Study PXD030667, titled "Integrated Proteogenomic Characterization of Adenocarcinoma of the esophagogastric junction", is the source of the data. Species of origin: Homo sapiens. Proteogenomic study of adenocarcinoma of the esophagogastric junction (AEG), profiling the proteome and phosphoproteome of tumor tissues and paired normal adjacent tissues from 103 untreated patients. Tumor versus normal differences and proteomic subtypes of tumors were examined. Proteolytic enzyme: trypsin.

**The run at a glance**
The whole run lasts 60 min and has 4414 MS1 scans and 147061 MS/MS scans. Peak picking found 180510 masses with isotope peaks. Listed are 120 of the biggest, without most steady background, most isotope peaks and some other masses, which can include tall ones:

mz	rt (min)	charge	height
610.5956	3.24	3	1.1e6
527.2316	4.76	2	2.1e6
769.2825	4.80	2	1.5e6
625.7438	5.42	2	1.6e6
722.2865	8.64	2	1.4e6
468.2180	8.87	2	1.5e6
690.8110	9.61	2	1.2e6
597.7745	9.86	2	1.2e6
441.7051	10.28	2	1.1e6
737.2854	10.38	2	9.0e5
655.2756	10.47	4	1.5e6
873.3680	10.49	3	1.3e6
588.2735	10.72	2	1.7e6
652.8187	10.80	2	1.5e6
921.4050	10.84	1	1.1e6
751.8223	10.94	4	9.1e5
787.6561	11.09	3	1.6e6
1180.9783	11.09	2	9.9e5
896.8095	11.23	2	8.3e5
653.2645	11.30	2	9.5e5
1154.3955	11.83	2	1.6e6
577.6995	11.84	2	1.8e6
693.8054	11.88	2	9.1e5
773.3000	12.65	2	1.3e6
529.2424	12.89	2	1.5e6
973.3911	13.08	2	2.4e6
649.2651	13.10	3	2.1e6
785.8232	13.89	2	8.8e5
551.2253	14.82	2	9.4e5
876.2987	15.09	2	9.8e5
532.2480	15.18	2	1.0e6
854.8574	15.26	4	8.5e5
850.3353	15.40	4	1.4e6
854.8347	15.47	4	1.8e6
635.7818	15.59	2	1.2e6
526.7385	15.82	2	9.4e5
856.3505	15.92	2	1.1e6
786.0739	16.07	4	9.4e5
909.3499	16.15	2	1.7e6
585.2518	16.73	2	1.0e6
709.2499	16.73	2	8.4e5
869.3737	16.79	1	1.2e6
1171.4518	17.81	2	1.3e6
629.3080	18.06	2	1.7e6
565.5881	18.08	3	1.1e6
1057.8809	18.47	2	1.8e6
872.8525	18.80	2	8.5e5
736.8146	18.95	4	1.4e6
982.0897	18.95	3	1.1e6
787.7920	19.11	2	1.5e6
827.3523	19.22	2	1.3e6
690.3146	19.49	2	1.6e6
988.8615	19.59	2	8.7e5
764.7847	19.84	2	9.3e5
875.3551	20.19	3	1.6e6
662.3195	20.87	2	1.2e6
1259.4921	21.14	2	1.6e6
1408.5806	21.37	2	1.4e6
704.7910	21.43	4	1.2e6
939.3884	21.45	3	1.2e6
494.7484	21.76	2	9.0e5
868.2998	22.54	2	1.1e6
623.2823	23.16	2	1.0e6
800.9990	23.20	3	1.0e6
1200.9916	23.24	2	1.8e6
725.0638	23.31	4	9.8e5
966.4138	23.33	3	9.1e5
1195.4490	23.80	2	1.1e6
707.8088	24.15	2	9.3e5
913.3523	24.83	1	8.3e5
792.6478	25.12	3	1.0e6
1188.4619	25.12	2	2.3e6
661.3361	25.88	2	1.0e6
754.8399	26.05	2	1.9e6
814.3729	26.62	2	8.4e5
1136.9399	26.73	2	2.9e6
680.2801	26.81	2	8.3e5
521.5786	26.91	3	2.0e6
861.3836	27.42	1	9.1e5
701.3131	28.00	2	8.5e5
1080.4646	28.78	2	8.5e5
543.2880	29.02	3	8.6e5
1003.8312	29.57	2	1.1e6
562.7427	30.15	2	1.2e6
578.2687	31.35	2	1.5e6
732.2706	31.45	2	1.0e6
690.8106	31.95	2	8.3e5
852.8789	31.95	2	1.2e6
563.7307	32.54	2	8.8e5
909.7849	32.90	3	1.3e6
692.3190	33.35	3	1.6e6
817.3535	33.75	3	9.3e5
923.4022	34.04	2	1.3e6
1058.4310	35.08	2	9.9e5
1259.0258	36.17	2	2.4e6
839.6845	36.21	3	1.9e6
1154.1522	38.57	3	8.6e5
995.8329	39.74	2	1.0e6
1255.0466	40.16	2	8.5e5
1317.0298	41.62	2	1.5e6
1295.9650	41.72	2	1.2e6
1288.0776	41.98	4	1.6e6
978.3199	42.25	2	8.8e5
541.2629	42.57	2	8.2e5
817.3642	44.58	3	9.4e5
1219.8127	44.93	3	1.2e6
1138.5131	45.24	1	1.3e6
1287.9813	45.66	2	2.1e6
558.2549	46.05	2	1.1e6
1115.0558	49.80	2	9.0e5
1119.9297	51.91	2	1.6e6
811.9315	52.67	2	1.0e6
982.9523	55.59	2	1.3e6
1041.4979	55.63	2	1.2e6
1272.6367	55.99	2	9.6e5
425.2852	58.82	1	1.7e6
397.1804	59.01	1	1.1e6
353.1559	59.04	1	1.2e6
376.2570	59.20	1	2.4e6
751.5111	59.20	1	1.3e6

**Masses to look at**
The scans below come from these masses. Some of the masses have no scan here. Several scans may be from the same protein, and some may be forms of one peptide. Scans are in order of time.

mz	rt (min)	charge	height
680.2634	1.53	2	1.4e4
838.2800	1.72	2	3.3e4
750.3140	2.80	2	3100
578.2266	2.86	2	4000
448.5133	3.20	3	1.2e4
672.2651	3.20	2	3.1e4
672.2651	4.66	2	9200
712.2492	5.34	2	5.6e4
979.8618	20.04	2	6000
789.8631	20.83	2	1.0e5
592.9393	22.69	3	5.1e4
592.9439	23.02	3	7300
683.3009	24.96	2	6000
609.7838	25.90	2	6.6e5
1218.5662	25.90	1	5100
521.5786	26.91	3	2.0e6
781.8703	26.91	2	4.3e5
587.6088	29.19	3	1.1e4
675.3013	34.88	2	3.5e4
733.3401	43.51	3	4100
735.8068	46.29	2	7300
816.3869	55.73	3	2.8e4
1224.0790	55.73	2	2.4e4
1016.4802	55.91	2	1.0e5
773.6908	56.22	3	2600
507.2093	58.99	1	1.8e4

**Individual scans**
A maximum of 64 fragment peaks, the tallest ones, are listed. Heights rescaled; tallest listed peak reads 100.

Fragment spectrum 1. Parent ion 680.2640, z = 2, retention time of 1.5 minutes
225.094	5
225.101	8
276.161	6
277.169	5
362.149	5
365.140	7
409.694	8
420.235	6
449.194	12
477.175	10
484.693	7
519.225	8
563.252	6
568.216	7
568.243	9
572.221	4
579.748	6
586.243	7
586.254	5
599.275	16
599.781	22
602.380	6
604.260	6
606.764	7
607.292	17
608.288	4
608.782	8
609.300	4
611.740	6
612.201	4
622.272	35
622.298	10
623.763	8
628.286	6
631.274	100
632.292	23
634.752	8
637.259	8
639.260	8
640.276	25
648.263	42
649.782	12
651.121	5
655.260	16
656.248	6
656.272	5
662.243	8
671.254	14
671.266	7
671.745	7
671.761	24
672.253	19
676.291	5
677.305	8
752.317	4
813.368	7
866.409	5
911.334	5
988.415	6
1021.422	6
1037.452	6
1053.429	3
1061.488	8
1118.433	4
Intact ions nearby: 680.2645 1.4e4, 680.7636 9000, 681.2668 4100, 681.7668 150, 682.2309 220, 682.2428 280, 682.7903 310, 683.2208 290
Assigned peaks:
y5	607.29
y7 +HS[Phospho]	911.33
y9++ +HS	568.22
y10++ +S	611.74
b2 +HS	225.10
b4 +HS	449.19
b5 +H	586.24
y7-H3PO4	813.37
y9-H3PO4	1037.45
y9-NH3	1118.43
y9-H3PO4++	519.23
b5-H2O	568.24
b6-H3PO4	655.26
b7-H3PO4	752.32
p-H3PO4++	631.27
p-H2O++	671.27
p-NH3++	671.76
Peptide call: HSHSHS[Phospho]PM[Oxidation]STR
Estimated probability: 0.99
Other contenders: none
Protein: Transformer-2 protein homolog beta (TRA2B, P62995)

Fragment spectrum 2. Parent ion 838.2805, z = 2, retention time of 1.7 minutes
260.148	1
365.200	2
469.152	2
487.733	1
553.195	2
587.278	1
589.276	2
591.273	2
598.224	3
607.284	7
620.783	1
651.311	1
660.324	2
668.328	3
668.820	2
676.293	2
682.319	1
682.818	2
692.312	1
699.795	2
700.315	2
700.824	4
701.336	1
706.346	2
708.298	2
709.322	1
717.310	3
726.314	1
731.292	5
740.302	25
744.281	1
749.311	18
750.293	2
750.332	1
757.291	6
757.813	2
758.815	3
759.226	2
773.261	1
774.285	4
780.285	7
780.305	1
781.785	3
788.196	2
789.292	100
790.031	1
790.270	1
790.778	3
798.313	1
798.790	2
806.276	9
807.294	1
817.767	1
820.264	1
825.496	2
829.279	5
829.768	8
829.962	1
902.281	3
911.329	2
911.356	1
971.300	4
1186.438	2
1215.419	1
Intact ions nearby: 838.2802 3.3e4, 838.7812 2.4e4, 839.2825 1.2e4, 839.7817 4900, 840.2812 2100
Assigned peaks:
y5	607.28
y6 +S[Phospho]	774.29
y7 +H	911.36
y9 +HS[Phospho]	1215.42
b4	598.22
b6 +S[Phospho]H	902.28
y5-H2O	589.28
b7-H3PO4	971.30
p-H3PO4++	789.29
p-H2O++	829.28
p-NH3++	829.77
Peptide call: RHS[Phospho]HS[Phospho]HS[Phospho]PM[Oxidation]STR
Estimated probability: 0.60
Other contenders: something unlisted, probability 0.40
Protein: Transformer-2 protein homolog beta (TRA2B, P62995), if the peptide is right

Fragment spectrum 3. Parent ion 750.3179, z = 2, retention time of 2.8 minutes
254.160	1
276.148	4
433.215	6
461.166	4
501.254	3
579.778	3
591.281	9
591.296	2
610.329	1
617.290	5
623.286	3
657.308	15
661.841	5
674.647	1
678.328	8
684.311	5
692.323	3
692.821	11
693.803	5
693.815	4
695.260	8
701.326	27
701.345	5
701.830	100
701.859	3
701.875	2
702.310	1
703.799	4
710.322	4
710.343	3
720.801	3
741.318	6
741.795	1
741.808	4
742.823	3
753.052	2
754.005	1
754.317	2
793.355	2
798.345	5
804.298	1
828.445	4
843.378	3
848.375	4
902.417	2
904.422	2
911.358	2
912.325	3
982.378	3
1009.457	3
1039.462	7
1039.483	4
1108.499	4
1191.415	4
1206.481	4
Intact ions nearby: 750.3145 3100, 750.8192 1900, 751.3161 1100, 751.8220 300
Assigned peaks:
y5	591.30
y6 +S	678.33
y8 +SH	902.42
y9 +H	1039.48
y10 +S[Phospho]	1206.48
b3 +RHS[Phospho]	461.17
y10-H3PO4	1108.50
y11-H3PO4++	623.29
b9-H3PO4	1039.46
p-H2O++	741.32
p-NH3++	741.81
Peptide call: RHS[Phospho]HSHSPMSTR
Estimated probability: 0.95
Other contenders: none
Protein: Transformer-2 protein homolog beta (TRA2B, P62995)

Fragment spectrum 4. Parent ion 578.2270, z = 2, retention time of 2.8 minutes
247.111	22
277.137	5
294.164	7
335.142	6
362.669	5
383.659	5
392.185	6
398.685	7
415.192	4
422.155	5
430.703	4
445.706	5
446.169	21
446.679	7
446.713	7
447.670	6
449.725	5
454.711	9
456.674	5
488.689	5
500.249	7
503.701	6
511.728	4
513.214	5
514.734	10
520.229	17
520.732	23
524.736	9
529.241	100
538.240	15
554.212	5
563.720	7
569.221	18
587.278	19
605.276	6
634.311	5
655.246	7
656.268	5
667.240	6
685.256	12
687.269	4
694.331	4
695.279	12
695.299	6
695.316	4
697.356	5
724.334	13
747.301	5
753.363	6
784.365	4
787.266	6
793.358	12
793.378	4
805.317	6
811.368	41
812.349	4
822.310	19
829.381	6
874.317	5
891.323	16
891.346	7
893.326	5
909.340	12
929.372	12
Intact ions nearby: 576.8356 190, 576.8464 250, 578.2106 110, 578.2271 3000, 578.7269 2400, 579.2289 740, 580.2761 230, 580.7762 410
Assigned peaks:
y2 +PM	247.11
y6	695.30
b2 +RH	294.16
b5 +S[Phospho]HS	685.26
b6 +H	822.31
b7 +S	909.34
b8++ +P	503.70
b2-NH3	277.14
b4-H3PO4	500.25
b5-H3PO4	587.28
b5-H2O	667.24
b6-H3PO4	724.33
b6-H3PO4++	362.67
b7-H3PO4	811.37
b7-H2O	891.35
b7-H2O++	446.17
b8-H3PO4++	454.71
p-H3PO4++	529.24
p-H2O++	569.22
Peptide call: RHS[Phospho]HSHSPM
Estimated probability: 0.95
Other contenders: RHSHS[Phospho]HSPM, probability 0.05
The site of the modification is ambiguous.
Protein: Transformer-2 protein homolog beta (TRA2B, P62995)

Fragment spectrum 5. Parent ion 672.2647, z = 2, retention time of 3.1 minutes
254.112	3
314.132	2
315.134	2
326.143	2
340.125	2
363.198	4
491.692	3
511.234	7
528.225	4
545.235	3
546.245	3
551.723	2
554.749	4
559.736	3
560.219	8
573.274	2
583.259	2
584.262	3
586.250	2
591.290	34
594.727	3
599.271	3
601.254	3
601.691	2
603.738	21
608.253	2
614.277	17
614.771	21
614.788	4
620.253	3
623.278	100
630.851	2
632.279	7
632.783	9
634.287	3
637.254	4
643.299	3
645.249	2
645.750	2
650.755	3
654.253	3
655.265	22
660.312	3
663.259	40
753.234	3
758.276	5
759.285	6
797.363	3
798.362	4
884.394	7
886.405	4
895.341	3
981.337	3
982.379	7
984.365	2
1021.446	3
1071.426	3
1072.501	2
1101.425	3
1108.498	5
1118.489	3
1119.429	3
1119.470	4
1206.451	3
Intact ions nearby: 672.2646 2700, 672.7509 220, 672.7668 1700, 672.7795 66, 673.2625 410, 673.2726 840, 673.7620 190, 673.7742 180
Compared with scan 1, the neutral mass is about 16.00 Da lighter. The peaks in common include that scan's b5. Moved by the same mass, divided by the ion's charge: that scan's y5 to 591.29, y7 to 895.34, y9++ to 560.22, y10++ to 603.74.
Assigned peaks:
y3 +STR	363.20
y5 +PM	591.29
y6 +S[Phospho]	758.28
y7 +H	895.34
y8 +S	982.38
y8++	491.69
y9 +H	1119.43
y9++	560.22
y10 +S	1206.45
y10++	603.74
b5	586.25
b6 +S[Phospho]	753.23
b8 +PM	981.34
y5-H2O	573.27
y6-H3PO4	660.31
y7-H3PO4	797.36
y8-H3PO4	884.39
y9-H3PO4	1021.45
y9-H2O	1101.43
y9-H3PO4++	511.23
y10-H3PO4	1108.50
y10-H3PO4++	554.75
y10-H2O++	594.73
b6-H3PO4	655.27
b10-H3PO4	1071.43
p-H3PO4++	623.28
p-H2O++	663.26
Peptide call: HSHSHS[Phospho]PMSTR
Estimated probability: 0.99
Other contenders: none
Protein: Transformer-2 protein homolog beta (TRA2B, P62995)

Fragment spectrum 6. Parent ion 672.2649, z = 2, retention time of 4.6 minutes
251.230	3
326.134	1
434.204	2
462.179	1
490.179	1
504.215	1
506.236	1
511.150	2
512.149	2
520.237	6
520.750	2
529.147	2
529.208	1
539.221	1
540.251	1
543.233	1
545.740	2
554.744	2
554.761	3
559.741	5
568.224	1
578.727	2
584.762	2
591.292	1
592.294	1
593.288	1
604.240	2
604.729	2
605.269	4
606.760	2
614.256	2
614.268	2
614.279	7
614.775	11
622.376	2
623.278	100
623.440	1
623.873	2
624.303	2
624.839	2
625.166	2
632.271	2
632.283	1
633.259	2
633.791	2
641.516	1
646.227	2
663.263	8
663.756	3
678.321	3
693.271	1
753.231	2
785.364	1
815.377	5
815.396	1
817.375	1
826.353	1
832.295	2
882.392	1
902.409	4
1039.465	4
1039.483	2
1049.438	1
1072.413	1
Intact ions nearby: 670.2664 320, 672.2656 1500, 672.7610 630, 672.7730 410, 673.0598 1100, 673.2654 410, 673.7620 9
Relative to scan 3, the neutral mass is about 156.11 Da lighter. The peaks in common include scan 3's y5, y6, y8 and y9.
Assigned peaks:
y5	591.29
y6 +S	678.32
y7 +H	815.38
y8 +S	902.41
y9 +H	1039.47
y9++	520.24
b4	529.15
b6 +HS	753.23
y10-H3PO4++	554.74
p-H3PO4++	623.28
p-H2O++	663.26
p-NH3++	663.76
Peptide call: HS[Phospho]HSHSPMSTR
Estimated probability: 0.99
Other contenders: none
Protein: Transformer-2 protein homolog beta (TRA2B, P62995)

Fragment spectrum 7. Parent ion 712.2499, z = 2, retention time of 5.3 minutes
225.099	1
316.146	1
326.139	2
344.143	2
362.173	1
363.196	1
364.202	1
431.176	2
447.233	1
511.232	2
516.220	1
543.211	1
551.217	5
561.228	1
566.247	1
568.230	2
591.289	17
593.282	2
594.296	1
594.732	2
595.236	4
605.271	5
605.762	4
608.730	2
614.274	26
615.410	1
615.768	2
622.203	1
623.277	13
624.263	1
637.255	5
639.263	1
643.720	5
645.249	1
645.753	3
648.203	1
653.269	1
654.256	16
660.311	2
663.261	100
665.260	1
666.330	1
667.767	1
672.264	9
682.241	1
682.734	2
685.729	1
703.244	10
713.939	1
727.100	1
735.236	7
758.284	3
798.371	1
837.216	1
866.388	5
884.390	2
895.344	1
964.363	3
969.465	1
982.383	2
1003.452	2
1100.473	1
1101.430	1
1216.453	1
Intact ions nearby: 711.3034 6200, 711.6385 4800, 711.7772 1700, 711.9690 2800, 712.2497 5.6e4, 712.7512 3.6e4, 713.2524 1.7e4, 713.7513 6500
Compared with scan 6, this peptide measures about 79.97 Da heavier. Shared peaks include scan 6's y5. Moved by the same mass: scan 6's y6 to 758.28, y7 to 895.34.
Assigned peaks:
y3 +STR	363.20
y5 +PM	591.29
y6 +S[Phospho]	758.28
y7 +H	895.34
y10++ +SHS[Phospho]	643.72
b2 +HS	225.10
y6-H3PO4	660.31
y8-H3PO4	964.36
y9-H3PO4	1101.43
y9-H3PO4++	551.22
y10-H3PO4++	594.73
b3-H2O	344.14
b4-H3PO4	431.18
b5-H3PO4	568.23
b5-H2O	648.20
b6-H3PO4	735.24
p-H3PO4++	663.26
p-H2O++	703.24
Peptide call: HSHS[Phospho]HS[Phospho]PMSTR
Estimated probability: 0.60
Other contenders: HS[Phospho]HSHS[Phospho]PMSTR, probability 0.35
The site of the modification is ambiguous.
Protein: Transformer-2 protein homolog beta (TRA2B, P62995)

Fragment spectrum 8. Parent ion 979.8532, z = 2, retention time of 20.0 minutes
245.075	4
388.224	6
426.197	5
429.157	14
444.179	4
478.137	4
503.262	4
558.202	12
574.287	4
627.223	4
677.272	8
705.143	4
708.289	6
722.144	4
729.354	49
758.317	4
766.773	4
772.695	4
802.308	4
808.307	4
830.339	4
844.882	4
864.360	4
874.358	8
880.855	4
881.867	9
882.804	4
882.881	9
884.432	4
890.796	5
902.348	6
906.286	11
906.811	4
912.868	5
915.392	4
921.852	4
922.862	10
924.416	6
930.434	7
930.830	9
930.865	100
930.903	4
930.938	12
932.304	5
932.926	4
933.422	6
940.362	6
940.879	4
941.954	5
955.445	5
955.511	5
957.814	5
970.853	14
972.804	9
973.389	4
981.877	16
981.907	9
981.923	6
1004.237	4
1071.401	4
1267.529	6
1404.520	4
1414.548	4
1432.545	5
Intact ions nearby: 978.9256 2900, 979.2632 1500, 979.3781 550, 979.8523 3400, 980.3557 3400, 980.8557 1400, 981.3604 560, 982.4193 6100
Assigned peaks: none made
Peptide call: no peptide assigned

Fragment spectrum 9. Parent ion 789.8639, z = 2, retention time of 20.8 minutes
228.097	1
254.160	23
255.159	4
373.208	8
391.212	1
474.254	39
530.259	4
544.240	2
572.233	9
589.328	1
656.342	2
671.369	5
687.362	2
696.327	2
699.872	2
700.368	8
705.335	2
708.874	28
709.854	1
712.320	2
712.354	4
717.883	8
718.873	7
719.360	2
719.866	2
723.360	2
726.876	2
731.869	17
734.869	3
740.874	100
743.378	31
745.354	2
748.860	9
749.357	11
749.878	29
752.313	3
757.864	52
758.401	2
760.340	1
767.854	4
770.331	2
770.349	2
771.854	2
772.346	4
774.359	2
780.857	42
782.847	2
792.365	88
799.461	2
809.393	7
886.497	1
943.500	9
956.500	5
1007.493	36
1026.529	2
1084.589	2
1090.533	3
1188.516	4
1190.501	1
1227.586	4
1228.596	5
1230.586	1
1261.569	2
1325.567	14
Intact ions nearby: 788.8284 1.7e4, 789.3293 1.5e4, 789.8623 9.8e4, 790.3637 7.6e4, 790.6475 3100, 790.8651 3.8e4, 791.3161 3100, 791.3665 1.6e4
Assigned peaks:
y7	809.39
y9 +PT	1007.49
y10 +T[Phospho]	1188.52
y11 +H	1325.57
b2 +RP	254.16
b4 +HT[Phospho]	572.23
b6 +PT	770.33
y7-NH3	792.37
y9-CH4SO	943.50
y10-H3PO4	1090.53
y11-H3PO4	1227.59
y11-CH4SO	1261.57
b3-H2O	373.21
b4-H3PO4	474.25
b6-H2O	752.31
a4	544.24
p-H3PO4++	740.87
p-CH4SO++	757.86
p-H2O++	780.86
y11-H3PO4 isotope	1228.60
Peptide call: RPHT[Phospho]PTPGIYM[Oxidation]GR
Estimated probability: 0.70
Other contenders: something unlisted, probability 0.30
Protein: Transformer-2 protein homolog beta (TRA2B, P62995), if the peptide is right

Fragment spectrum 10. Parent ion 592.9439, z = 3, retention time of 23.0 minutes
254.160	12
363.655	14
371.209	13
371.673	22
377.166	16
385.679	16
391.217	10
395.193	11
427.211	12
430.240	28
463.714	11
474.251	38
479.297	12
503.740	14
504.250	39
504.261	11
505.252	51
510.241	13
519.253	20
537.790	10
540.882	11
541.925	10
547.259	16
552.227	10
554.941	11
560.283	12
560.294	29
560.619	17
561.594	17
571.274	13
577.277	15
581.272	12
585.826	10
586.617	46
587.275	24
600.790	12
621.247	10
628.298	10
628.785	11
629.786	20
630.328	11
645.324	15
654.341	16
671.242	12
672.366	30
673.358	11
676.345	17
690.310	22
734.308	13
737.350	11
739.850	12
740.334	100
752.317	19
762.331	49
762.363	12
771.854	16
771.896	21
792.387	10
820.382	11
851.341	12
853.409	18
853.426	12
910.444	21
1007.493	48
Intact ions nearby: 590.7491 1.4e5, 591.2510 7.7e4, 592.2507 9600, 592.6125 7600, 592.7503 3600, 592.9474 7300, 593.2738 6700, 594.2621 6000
Assigned peaks:
y4	430.24
y5 +M[Oxidation]	577.28
y6 +Y	740.33
y7 +I	853.43
y7++	427.21
y8 +G	910.44
y9 +P	1007.49
y9++	504.25
y13++	762.33
b2 +RP	254.16
b3 +H	391.22
b9++	519.25
b10++ +Y	600.79
b4-H3PO4	474.25
b6-H3PO4	672.37
b6-H2O	752.32
b9-H2O++	510.24
b13-H2O++	771.85
b14-H2O++	820.38
p-H3PO4+++	560.28
p-NH3+++	587.28
p-H3PO4+++ isotope	560.62
Peptide call: RPHT[Phospho]PTPGIYM[Oxidation]GRPT
Estimated probability: 0.95
Other contenders: none
Protein: Transformer-2 protein homolog beta (TRA2B, P62995)

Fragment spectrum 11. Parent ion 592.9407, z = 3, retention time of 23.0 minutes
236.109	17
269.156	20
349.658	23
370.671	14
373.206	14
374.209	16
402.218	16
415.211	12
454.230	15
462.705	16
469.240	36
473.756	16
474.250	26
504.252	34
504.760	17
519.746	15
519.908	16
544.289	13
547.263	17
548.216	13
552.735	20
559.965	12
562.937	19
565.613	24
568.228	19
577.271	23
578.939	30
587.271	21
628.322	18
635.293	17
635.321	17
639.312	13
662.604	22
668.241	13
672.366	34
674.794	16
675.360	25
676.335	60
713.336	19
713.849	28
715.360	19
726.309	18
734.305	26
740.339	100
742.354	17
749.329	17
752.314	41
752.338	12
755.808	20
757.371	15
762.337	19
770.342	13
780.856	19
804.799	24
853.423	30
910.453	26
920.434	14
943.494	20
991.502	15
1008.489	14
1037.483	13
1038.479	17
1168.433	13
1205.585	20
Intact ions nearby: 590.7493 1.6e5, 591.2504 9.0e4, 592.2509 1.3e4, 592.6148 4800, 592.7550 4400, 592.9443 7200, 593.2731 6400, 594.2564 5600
Same precursor as scan 10 and at about the same time. The peaks in common include that scan's y5, y6, y7, y8, y9++ and y13++.
Assigned peaks:
y5	577.27
y6 +Y	740.34
y6++	370.67
y7 +I	853.42
y8 +G	910.45
y9++ +P	504.25
y11 +PT	1205.59
y13++ +HT[Phospho]	762.34
b6	770.34
b8++ +PG	462.71
b9 +I	1037.48
b13++	780.86
y6-CH4SO	676.34
y9-CH4SO	943.49
b3-H2O	373.21
b4-H3PO4	474.25
b6-H3PO4	672.37
b6-H2O	752.31
p-NH3+++	587.27
Peptide call: RPHT[Phospho]PTPGIYM[Oxidation]GRPT
Estimated probability: 0.95
Other contenders: none
Protein: Transformer-2 protein homolog beta (TRA2B, P62995)

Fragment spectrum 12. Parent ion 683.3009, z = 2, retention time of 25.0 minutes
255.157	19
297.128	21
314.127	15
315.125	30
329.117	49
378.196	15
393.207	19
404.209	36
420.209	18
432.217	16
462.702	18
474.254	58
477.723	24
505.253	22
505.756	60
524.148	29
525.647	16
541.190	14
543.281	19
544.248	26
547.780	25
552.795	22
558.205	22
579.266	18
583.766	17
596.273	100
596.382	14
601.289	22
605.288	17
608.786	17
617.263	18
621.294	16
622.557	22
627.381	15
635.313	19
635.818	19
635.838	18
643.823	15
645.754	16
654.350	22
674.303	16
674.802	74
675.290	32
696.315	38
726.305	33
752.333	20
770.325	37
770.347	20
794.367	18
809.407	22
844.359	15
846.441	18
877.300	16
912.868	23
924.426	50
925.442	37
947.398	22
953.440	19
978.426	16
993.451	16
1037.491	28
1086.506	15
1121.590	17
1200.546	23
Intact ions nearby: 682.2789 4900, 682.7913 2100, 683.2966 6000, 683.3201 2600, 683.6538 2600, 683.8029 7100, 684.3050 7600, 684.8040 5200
Compared with scan 11, the neutral mass is about 411.21 Da lighter. The peaks in common include that scan's b6, b8++ and b9. Moved by the same mass: that scan's y6 to 329.12 (y2 here), y11 to 794.37 (y7 here).
Assigned peaks:
y2 +YM[Oxidation]	329.12
y5 +PGI	596.27
y7 +PT	794.37
b6	770.33
b8 +PG	924.43
b8++	462.70
b9 +I	1037.49
b10 +Y	1200.55
b4-H3PO4	474.25
b6-H2O	752.33
p-H2O++	674.30
p-NH3++	674.80
Peptide call: RPHT[Phospho]PTPGIYM[Oxidation]
Estimated probability: 0.95
Other contenders: none
Protein: Transformer-2 protein homolog beta (TRA2B, P62995)

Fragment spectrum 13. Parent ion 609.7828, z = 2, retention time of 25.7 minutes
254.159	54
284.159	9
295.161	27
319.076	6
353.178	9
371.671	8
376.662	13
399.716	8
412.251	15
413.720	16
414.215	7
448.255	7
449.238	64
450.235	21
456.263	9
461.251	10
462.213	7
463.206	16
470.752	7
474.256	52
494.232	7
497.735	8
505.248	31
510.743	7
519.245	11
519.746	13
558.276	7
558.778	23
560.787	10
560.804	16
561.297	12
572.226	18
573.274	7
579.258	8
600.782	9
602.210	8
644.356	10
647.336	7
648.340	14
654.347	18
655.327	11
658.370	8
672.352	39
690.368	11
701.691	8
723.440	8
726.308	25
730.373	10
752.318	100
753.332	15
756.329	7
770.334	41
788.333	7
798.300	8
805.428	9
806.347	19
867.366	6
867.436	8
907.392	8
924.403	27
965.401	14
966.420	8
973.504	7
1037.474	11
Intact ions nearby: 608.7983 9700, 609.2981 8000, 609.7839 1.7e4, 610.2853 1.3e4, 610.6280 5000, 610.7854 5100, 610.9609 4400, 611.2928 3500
Compared with scan 12, the neutral mass is about 147.04 Da lighter. Recurring here: scan 12's b6 and b9. Shifted by that mass: scan 12's y5 to 449.24 (y4 here), y7 to 647.34 (y6 here).
Assigned peaks:
y2 +IY	295.16
y4 +PG	449.24
y6 +PT	647.34
y8 +HT[Phospho]	965.40
b2 +RP	254.16
b4 +HT[Phospho]	572.23
b6 +PT	770.33
b7 +P	867.37
b8 +G	924.40
b9 +I	1037.47
b9++	519.25
y7-H3PO4	730.37
y8-H3PO4	867.44
b4-H3PO4	474.26
b6-H3PO4	672.35
b6-H2O	752.32
b6-H2O++	376.66
b8-NH3	907.39
b8-H3PO4++	413.72
b9-NH3++	510.74
p-H3PO4++	560.80
p-H2O++	600.78
internal HT[Phospho]	319.08
internal PTPG	353.18
b9++ isotope	519.75
Peptide call: RPHT[Phospho]PTPGIY
Estimated probability: 0.98
Other contenders: none
Protein: Transformer-2 protein homolog beta (TRA2B, P62995)

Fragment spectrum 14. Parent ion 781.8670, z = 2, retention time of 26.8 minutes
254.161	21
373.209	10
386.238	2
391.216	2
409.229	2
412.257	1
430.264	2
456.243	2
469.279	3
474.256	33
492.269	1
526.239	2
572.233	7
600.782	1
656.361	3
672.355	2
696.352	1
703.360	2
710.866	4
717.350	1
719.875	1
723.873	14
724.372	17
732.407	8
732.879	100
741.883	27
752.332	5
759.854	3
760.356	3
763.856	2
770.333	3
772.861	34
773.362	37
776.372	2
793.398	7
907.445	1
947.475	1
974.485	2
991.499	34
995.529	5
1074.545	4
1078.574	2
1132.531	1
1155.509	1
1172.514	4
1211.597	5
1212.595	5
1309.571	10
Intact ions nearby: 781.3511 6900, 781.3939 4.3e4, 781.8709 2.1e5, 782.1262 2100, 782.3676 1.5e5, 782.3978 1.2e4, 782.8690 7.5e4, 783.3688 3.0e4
Compared with scan 13, this peptide measures about 344.17 Da heavier. Shared peaks include scan 13's b2, b4 and b6. Shifted by that mass: that scan's y4 to 793.40 (y7 here), y6 to 991.50 (y9 here), y8 to 1309.57 (y11 here).
Assigned peaks:
y4	526.24
y6 +GI	696.35
y7 +P	793.40
y9 +PT	991.50
y10 +T[Phospho]	1172.51
y11 +H	1309.57
b2 +RP	254.16
b3 +H	391.22
b4 +T[Phospho]	572.23
b6 +PT	770.33
b10++	600.78
y7-NH3	776.37
y10-H3PO4	1074.55
y11-H3PO4	1211.60
b3-H2O	373.21
b4-H3PO4	474.26
b6-H3PO4	672.36
p-H3PO4++	732.88
p-H2O++	772.86
p-H2O++ isotope	773.36
y11-H3PO4 isotope	1212.60
Peptide call: RPHT[Phospho]PTPGIYMGR
Estimated probability: 0.99
Other contenders: none
Protein: Transformer-2 protein homolog beta (TRA2B, P62995)

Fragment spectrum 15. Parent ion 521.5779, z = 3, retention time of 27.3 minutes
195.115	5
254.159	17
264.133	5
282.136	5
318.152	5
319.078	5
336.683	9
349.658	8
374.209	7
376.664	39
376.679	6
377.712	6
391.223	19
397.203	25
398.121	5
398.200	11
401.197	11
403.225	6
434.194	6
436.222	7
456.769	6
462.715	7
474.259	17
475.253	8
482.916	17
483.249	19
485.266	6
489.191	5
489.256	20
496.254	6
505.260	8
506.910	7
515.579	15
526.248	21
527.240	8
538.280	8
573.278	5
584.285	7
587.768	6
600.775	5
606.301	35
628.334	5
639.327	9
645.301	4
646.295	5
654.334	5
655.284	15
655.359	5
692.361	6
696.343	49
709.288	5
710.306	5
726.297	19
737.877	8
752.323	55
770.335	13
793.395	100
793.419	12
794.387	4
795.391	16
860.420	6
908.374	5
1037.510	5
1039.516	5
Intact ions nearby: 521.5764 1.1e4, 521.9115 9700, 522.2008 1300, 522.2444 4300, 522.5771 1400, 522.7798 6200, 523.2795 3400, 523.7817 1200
Same neutral mass as scan 14, at another charge and at about the same time. The peaks in common include that scan's b2, b3, b6, b10++, y4, y6 and y7.
Assigned peaks:
y4	526.25
y5 +I	639.33
y6 +G	696.34
y7 +P	793.40
y7++	397.20
y9++ +PT	496.25
y11++ +HT[Phospho]	655.28
b2 +RP	254.16
b3 +H	391.22
b6 +T[Phospho]PT	770.34
b7++ +P	434.19
b8++ +G	462.72
b9 +I	1037.51
b10++ +Y	600.78
y11-H3PO4++	606.30
y11-H2O++	646.30
b4-H3PO4	474.26
b6-H2O	752.32
b6-H3PO4++	336.68
b6-H2O++	376.66
p-H2O+++	515.58
internal HT[Phospho]	319.08
Peptide call: RPHT[Phospho]PTPGIYMGR
Estimated probability: 0.99
Other contenders: none
Protein: Transformer-2 protein homolog beta (TRA2B, P62995)

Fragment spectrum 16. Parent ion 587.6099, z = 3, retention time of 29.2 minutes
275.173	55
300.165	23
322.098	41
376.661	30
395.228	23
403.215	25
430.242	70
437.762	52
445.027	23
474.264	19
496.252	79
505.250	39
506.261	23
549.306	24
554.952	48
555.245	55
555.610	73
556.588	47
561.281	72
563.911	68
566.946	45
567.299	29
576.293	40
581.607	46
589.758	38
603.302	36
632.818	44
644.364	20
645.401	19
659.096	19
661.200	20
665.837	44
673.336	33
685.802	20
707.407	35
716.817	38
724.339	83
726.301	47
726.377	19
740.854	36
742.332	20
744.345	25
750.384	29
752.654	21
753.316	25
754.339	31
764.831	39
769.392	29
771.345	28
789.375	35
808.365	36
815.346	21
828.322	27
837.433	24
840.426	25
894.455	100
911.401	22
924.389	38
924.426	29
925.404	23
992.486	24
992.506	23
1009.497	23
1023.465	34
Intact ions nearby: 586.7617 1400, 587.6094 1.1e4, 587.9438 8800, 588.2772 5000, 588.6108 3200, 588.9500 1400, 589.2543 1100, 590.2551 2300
Compared with scan 11, the neutral mass is about 15.99 Da lighter. Moved by the same mass, divided by the ion's charge: that scan's y5 to 561.28, y6 to 724.34, y7 to 837.43, y8 to 894.46, y9++ to 496.25.
Assigned peaks:
y4	430.24
y5 +M	561.28
y6 +Y	724.34
y7 +I	837.43
y8 +G	894.46
y9++ +P	496.25
y12++ +T[Phospho]PT	685.80
y13++ +H	754.34
b8	924.43
b4-H3PO4	474.26
b6-NH3	753.32
b6-H2O++	376.66
p-H3PO4+++	554.95
p-H2O+++	581.61
Peptide call: RPHT[Phospho]PTPGIYMGRPT
Estimated probability: 0.75
Other contenders: RPHTPT[Phospho]PGIYMGRPT, probability 0.20
The site of the modification is ambiguous.
Protein: Transformer-2 protein homolog beta (TRA2B, P62995)

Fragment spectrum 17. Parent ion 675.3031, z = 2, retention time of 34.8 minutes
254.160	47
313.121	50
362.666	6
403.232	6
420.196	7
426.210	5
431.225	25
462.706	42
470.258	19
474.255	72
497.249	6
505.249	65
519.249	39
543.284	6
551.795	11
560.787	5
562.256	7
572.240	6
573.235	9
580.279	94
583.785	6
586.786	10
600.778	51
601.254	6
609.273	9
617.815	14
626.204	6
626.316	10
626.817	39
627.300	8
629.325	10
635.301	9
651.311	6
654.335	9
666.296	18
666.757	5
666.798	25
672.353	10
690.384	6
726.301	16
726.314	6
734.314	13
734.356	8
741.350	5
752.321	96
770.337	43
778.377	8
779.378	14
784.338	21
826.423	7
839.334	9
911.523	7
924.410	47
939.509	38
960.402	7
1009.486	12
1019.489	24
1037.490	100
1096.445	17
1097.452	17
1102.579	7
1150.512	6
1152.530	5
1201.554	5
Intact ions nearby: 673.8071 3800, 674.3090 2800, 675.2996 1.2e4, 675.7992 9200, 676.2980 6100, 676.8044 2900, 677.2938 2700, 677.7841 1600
Relative to scan 12, this peptide measures about 16.00 Da lighter. The peaks in common include that scan's b6, b8, b8++ and b9. Moved by the same mass: that scan's y2 to 313.12, y5 to 580.28, y7 to 778.38.
Assigned peaks:
y2 +YM	313.12
y3 +I	426.21
y5 +PG	580.28
y7 +PT	778.38
y9 +HT[Phospho]	1096.45
b2 +RP	254.16
b4 +HT[Phospho]	572.24
b6 +PT	770.34
b8 +PG	924.41
b8++	462.71
b9 +I	1037.49
b9++	519.25
b10++ +Y	600.78
b4-H3PO4	474.26
b6-H3PO4	672.35
b6-H2O	752.32
b8-H3PO4	826.42
b9-H3PO4	939.51
b9-H2O	1019.49
b9-H3PO4++	470.26
b10-H3PO4	1102.58
b10-H3PO4++	551.80
p-H3PO4++	626.32
p-H2O++	666.30
p-NH3++	666.80
internal PGIY	431.23
internal PTPGIY	629.33
y9 isotope	1097.45
Peptide call: RPHT[Phospho]PTPGIYM
Estimated probability: 0.99
Other contenders: none
Protein: Transformer-2 protein homolog beta (TRA2B, P62995)

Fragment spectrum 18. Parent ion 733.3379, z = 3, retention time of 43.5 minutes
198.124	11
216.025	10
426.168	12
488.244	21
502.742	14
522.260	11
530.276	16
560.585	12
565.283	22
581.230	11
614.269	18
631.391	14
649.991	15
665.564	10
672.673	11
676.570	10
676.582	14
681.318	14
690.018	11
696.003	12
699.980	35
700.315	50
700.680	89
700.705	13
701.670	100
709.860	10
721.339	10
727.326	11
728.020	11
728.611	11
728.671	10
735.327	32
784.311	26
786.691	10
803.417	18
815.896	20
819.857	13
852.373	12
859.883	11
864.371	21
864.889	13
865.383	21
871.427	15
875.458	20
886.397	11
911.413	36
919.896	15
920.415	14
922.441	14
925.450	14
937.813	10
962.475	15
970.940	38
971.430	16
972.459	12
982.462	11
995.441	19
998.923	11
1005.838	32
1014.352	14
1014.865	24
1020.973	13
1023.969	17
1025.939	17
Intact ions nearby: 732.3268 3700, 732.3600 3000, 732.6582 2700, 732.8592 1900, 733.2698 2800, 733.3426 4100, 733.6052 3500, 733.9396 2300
Assigned peaks:
y5	631.39
y7 +ED	875.46
y8 +S	962.48
y9++ +P	530.28
y14++	864.37
y16++ +NV	970.94
b9	972.46
b14++	784.31
b14-H3PO4++	735.33
p-H3PO4+++	700.68
p-H2O+++	727.33
Peptide call: GTVNVTREDS[Phospho]PSEDPVFLR
Estimated probability: 0.90
Other contenders: none
Protein: cGMP-dependent protein kinase 1 (PRKG1, Q13976)

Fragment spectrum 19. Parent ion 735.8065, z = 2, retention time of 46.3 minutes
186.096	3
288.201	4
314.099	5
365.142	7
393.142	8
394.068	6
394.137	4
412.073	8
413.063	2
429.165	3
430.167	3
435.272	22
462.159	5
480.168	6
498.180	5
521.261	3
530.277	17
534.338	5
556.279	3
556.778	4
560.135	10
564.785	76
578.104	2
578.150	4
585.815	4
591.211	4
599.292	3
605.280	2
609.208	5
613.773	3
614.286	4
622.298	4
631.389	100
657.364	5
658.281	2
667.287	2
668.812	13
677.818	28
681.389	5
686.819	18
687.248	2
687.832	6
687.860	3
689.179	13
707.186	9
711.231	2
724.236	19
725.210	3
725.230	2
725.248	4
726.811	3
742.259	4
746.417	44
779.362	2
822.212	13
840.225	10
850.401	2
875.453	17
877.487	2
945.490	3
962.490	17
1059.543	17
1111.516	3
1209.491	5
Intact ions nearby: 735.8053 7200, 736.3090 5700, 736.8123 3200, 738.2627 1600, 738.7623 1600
Relative to scan 18, this peptide measures about 727.39 Da lighter. Shared peaks include scan 18's y5, y7, y8 and y9++.
Assigned peaks:
y2 +LR	288.20
y3 +F	435.27
y4 +V	534.34
y5 +P	631.39
y6 +D	746.42
y7 +E	875.45
y8 +S	962.49
y9 +P	1059.54
y9++	530.28
y10++ +S[Phospho]	613.77
b3 +EDS[Phospho]	412.07
b7	840.23
y10-H3PO4++	564.79
y11-H3PO4++	622.30
b3-H3PO4	314.10
b5-H3PO4	498.18
b5-H2O	578.15
b6-H2O	707.19
b7-H2O	822.21
p-H3PO4++	686.82
Peptide call: EDS[Phospho]PSEDPVFLR
Estimated probability: 0.99
Other contenders: none
Protein: cGMP-dependent protein kinase 1 (PRKG1, Q13976)

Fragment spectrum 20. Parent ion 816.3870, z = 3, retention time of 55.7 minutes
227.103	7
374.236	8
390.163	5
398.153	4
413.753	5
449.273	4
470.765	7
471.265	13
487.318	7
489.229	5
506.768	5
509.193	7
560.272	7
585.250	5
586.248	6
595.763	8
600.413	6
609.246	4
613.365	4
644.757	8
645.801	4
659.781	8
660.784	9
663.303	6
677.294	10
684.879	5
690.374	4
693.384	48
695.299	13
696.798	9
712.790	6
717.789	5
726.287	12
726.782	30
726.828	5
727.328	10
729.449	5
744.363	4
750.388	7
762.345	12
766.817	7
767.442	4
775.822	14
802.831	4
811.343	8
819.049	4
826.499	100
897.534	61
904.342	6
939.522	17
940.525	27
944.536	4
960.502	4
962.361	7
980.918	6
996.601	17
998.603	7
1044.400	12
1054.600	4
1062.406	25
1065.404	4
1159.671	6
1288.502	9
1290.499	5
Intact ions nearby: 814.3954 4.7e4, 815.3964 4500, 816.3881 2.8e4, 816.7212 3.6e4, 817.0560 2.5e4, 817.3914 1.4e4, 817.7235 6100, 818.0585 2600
Assigned peaks:
y3 +LNK	374.24
y4 +I	487.32
y5 +I	600.41
y6 +E	729.45
y7 +P	826.50
y7++	413.75
y8 +A	897.53
y8++	449.27
y9 +V	996.60
y10 +Y	1159.67
y12++ +PE	693.38
b6	904.34
b8 +GT	1062.41
b10 +PE	1288.50
b10++	644.76
b11++ +Y	726.29
b12++ +V	775.82
b13++ +A	811.34
b16++ +PEI	980.92
y12-NH3++	684.88
b8-H2O	1044.40
b10-H3PO4++	595.76
b11-H3PO4++	677.29
b12-H3PO4++	726.83
b12-H2O++	766.82
b13-H3PO4++	762.35
b13-NH3++	802.83
internal PE	227.10
internal PEY	390.16
internal PEYV	489.23
internal PEYVA	560.27
Peptide call: KTWT[Phospho]FC[Carbamidomethyl]GTPEYVAPEIILNK
Estimated probability: 0.60
Other contenders: KT[Phospho]WTFC[Carbamidomethyl]GTPEYVAPEIILNK, probability 0.35
The site of the modification is ambiguous.
Protein: cGMP-dependent protein kinase 1 (PRKG1, Q13976)

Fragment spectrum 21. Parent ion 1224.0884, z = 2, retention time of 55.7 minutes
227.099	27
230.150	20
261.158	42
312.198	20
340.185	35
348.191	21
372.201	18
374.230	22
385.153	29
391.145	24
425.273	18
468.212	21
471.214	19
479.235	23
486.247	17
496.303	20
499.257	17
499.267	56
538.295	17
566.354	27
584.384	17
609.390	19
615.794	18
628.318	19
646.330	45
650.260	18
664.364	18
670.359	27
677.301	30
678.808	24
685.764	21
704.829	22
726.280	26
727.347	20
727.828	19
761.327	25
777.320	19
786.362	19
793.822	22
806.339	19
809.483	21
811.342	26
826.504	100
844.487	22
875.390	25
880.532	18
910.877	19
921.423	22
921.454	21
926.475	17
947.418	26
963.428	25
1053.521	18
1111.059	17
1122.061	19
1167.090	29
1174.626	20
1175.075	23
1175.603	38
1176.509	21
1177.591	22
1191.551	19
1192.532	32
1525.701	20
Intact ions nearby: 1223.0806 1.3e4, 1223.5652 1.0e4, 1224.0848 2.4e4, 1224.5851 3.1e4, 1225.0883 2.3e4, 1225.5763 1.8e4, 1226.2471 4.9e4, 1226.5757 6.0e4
Assigned peaks:
y2 +NK	261.16
y7	826.50
b2 +KT	230.15
b13++	811.34
y7-NH3	809.48
y19-H3PO4++	1111.06
b4-H2O	499.27
b5-H2O	646.33
b11-H3PO4++	677.30
internal PEI	340.19
internal PEIIL	566.35
Peptide call: KTWTFC[Carbamidomethyl]GT[Phospho]PEYVAPEIILNK
Estimated probability: 0.60
Other contenders: KTWT[Phospho]FC[Carbamidomethyl]GTPEYVAPEIILNK, probability 0.25; something unlisted, probability 0.15
The site of the modification is ambiguous.
Protein: cGMP-dependent protein kinase 1 (PRKG1, Q13976)

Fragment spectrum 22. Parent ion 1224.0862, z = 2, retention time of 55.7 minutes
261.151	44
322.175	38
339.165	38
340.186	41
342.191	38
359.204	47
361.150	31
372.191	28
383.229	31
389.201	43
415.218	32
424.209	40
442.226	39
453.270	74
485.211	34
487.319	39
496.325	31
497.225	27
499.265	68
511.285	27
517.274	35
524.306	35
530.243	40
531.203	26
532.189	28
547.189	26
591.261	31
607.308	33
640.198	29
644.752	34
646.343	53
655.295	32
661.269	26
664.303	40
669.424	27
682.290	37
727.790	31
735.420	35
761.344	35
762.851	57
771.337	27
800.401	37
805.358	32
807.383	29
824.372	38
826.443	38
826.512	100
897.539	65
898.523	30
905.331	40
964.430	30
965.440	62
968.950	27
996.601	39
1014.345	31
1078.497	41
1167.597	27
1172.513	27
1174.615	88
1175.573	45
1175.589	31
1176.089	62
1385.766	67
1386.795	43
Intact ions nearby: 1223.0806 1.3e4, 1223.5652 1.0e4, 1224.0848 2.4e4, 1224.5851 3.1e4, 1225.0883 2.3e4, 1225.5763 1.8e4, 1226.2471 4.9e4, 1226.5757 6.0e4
Assigned peaks:
y2 +NK	261.15
y4 +IL	487.32
y7 +PEI	826.51
y8 +A	897.54
y9 +V	996.60
y12 +PEY	1385.77
b4	517.27
b6 +FC[Carbamidomethyl]	824.37
b10++	644.75
b4-H2O	499.27
b5-H2O	646.34
b8-H3PO4	964.43
internal PEI-H2O	322.18
internal PEI	340.19
internal PEII	453.27
Peptide call: KTWTFC[Carbamidomethyl]GT[Phospho]PEYVAPEIILNK
Estimated probability: 0.90
Other contenders: none
Protein: cGMP-dependent protein kinase 1 (PRKG1, Q13976)

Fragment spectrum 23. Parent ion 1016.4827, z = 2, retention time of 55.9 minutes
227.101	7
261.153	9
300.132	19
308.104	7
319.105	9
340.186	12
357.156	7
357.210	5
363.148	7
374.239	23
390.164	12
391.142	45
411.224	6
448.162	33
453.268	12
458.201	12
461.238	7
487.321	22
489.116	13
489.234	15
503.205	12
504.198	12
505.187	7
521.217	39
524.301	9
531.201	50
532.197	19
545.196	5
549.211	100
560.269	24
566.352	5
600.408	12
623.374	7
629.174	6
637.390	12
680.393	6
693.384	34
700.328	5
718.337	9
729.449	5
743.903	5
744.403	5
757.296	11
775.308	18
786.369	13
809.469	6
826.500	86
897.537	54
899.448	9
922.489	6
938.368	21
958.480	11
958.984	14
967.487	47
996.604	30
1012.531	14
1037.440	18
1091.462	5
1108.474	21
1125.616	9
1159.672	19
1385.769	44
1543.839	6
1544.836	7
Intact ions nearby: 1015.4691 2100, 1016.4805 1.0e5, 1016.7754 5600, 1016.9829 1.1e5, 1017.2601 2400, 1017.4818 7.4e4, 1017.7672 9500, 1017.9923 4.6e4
Against scan 22, the neutral mass is about 415.21 Da lighter. Recurring here: that scan's y2, y4, y7, y8, y9 and y12.
Assigned peaks:
y2 +NK	261.15
y3 +L	374.24
y4 +I	487.32
y5 +I	600.41
y6 +E	729.45
y7 +P	826.50
y8 +A	897.54
y9 +V	996.60
y10 +Y	1159.67
y12 +PE	1385.77
y12++	693.38
y13++ +T	743.90
y14 +G	1543.84
b3 +T[Phospho]FC[Carbamidomethyl]	489.12
y3-NH3	357.21
y7-NH3	809.47
b3-H3PO4	391.14
b4-H3PO4	448.16
b5-H3PO4	549.21
b5-H2O	629.17
b7-H3PO4	775.31
b8-H3PO4	938.37
b9-H3PO4	1037.44
b10-H3PO4	1108.47
p-H3PO4++	967.49
internal PE	227.10
internal FC[Carbamidomethyl]	308.10
internal C[Carbamidomethyl]GT	319.11
internal PEI	340.19
internal PEY	390.16
internal APEI	411.22
internal PEII	453.27
internal PEYV	489.23
internal PEYVA	560.27
internal PEIIL	566.35
internal PEIILN	680.39
y13++ isotope	744.40
y14 isotope	1544.84
Peptide call: T[Phospho]FC[Carbamidomethyl]GTPEYVAPEIILNK
Estimated probability: 0.99
Other contenders: none
Protein: cGMP-dependent protein kinase 1 (PRKG1, Q13976)

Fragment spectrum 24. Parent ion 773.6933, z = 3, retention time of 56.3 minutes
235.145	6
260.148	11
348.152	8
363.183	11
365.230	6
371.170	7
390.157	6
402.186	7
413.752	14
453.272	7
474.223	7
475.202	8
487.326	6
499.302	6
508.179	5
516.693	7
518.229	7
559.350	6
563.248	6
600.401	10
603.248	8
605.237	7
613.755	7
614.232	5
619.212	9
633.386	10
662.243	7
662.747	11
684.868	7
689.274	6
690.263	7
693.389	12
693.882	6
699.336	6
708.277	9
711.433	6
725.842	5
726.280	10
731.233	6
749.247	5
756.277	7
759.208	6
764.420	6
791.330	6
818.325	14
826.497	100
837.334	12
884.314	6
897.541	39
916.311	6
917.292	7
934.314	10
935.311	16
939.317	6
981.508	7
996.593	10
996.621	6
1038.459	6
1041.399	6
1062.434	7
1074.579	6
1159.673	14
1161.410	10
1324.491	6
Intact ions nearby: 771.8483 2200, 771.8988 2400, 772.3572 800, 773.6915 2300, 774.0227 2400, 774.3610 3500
Assigned peaks:
y4	487.33
y5 +I	600.40
y6++ +E	365.23
y7 +P	826.50
y7++	413.75
y8 +A	897.54
y9 +V	996.62
y10 +Y	1159.67
y12++ +PE	693.39
b7	934.31
y6-H2O	711.43
y12-NH3++	684.87
b3-H3PO4	371.17
b7-H2O	916.31
b9-H3PO4	1062.43
internal PEII	453.27
Peptide call: T[Phospho]WTFC[Carbamidomethyl]GTPEYVAPEIILNK
Estimated probability: 0.50
Other contenders: TWT[Phospho]FC[Carbamidomethyl]GTPEYVAPEIILNK, probability 0.30; TWTFC[Carbamidomethyl]GT[Phospho]PEYVAPEIILNK, probability 0.15
The site of the modification is ambiguous.
Protein: cGMP-dependent protein kinase 1 (PRKG1, Q13976)

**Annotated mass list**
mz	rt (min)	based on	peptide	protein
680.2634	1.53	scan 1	HSHSHS[Phospho]PM[Oxidation]STR	TRA2B
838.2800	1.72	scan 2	RHS[Phospho]HS[Phospho]HS[Phospho]PM[Oxidation]STR (uncertain)	TRA2B, if the peptide is right
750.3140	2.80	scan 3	RHS[Phospho]HSHSPMSTR	TRA2B
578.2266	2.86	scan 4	RHS[Phospho]HSHSPM (site uncertain)	TRA2B
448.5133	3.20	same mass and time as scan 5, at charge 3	HSHSHS[Phospho]PMSTR	TRA2B
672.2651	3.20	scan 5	HSHSHS[Phospho]PMSTR	TRA2B
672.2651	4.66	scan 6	HS[Phospho]HSHSPMSTR	TRA2B
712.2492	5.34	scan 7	HSHS[Phospho]HS[Phospho]PMSTR (site uncertain)	TRA2B
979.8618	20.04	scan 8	no label	-
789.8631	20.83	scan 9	RPHT[Phospho]PTPGIYM[Oxidation]GR (uncertain)	TRA2B, if the peptide is right
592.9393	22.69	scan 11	RPHT[Phospho]PTPGIYM[Oxidation]GRPT	TRA2B
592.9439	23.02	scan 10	RPHT[Phospho]PTPGIYM[Oxidation]GRPT	TRA2B
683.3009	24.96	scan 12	RPHT[Phospho]PTPGIYM[Oxidation]	TRA2B
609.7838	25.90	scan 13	RPHT[Phospho]PTPGIY	TRA2B
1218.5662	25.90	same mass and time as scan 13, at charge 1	RPHT[Phospho]PTPGIY	TRA2B
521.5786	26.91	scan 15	RPHT[Phospho]PTPGIYMGR	TRA2B
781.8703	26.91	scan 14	RPHT[Phospho]PTPGIYMGR	TRA2B
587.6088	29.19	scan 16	RPHT[Phospho]PTPGIYMGRPT (site uncertain)	TRA2B
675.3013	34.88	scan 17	RPHT[Phospho]PTPGIYM	TRA2B
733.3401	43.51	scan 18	GTVNVTREDS[Phospho]PSEDPVFLR	PRKG1
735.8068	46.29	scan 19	EDS[Phospho]PSEDPVFLR	PRKG1
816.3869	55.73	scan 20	KTWT[Phospho]FC[Carbamidomethyl]GTPEYVAPEIILNK (site uncertain)	PRKG1
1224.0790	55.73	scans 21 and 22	KTWTFC[Carbamidomethyl]GT[Phospho]PEYVAPEIILNK	PRKG1
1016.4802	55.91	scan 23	T[Phospho]FC[Carbamidomethyl]GTPEYVAPEIILNK	PRKG1
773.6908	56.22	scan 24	T[Phospho]WTFC[Carbamidomethyl]GTPEYVAPEIILNK (site uncertain)	PRKG1
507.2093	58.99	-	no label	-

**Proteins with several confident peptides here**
- Scans 1, 3, 4, 5, 6, 7, 10, 11, 12, 13, 14, 15, 16 and 17: 7 peptides of Transformer-2 protein homolog beta (TRA2B, P62995). These scans cover residues 93-104 and 198-212 of its 288 residues. Scans 2 and 9 may belong here too.
- Scans 18, 19, 20, 21, 22, 23 and 24: 5 peptides of cGMP-dependent protein kinase 1 (PRKG1, Q13976). These scans cover residues 264-282 and 514-533 of its 671 residues.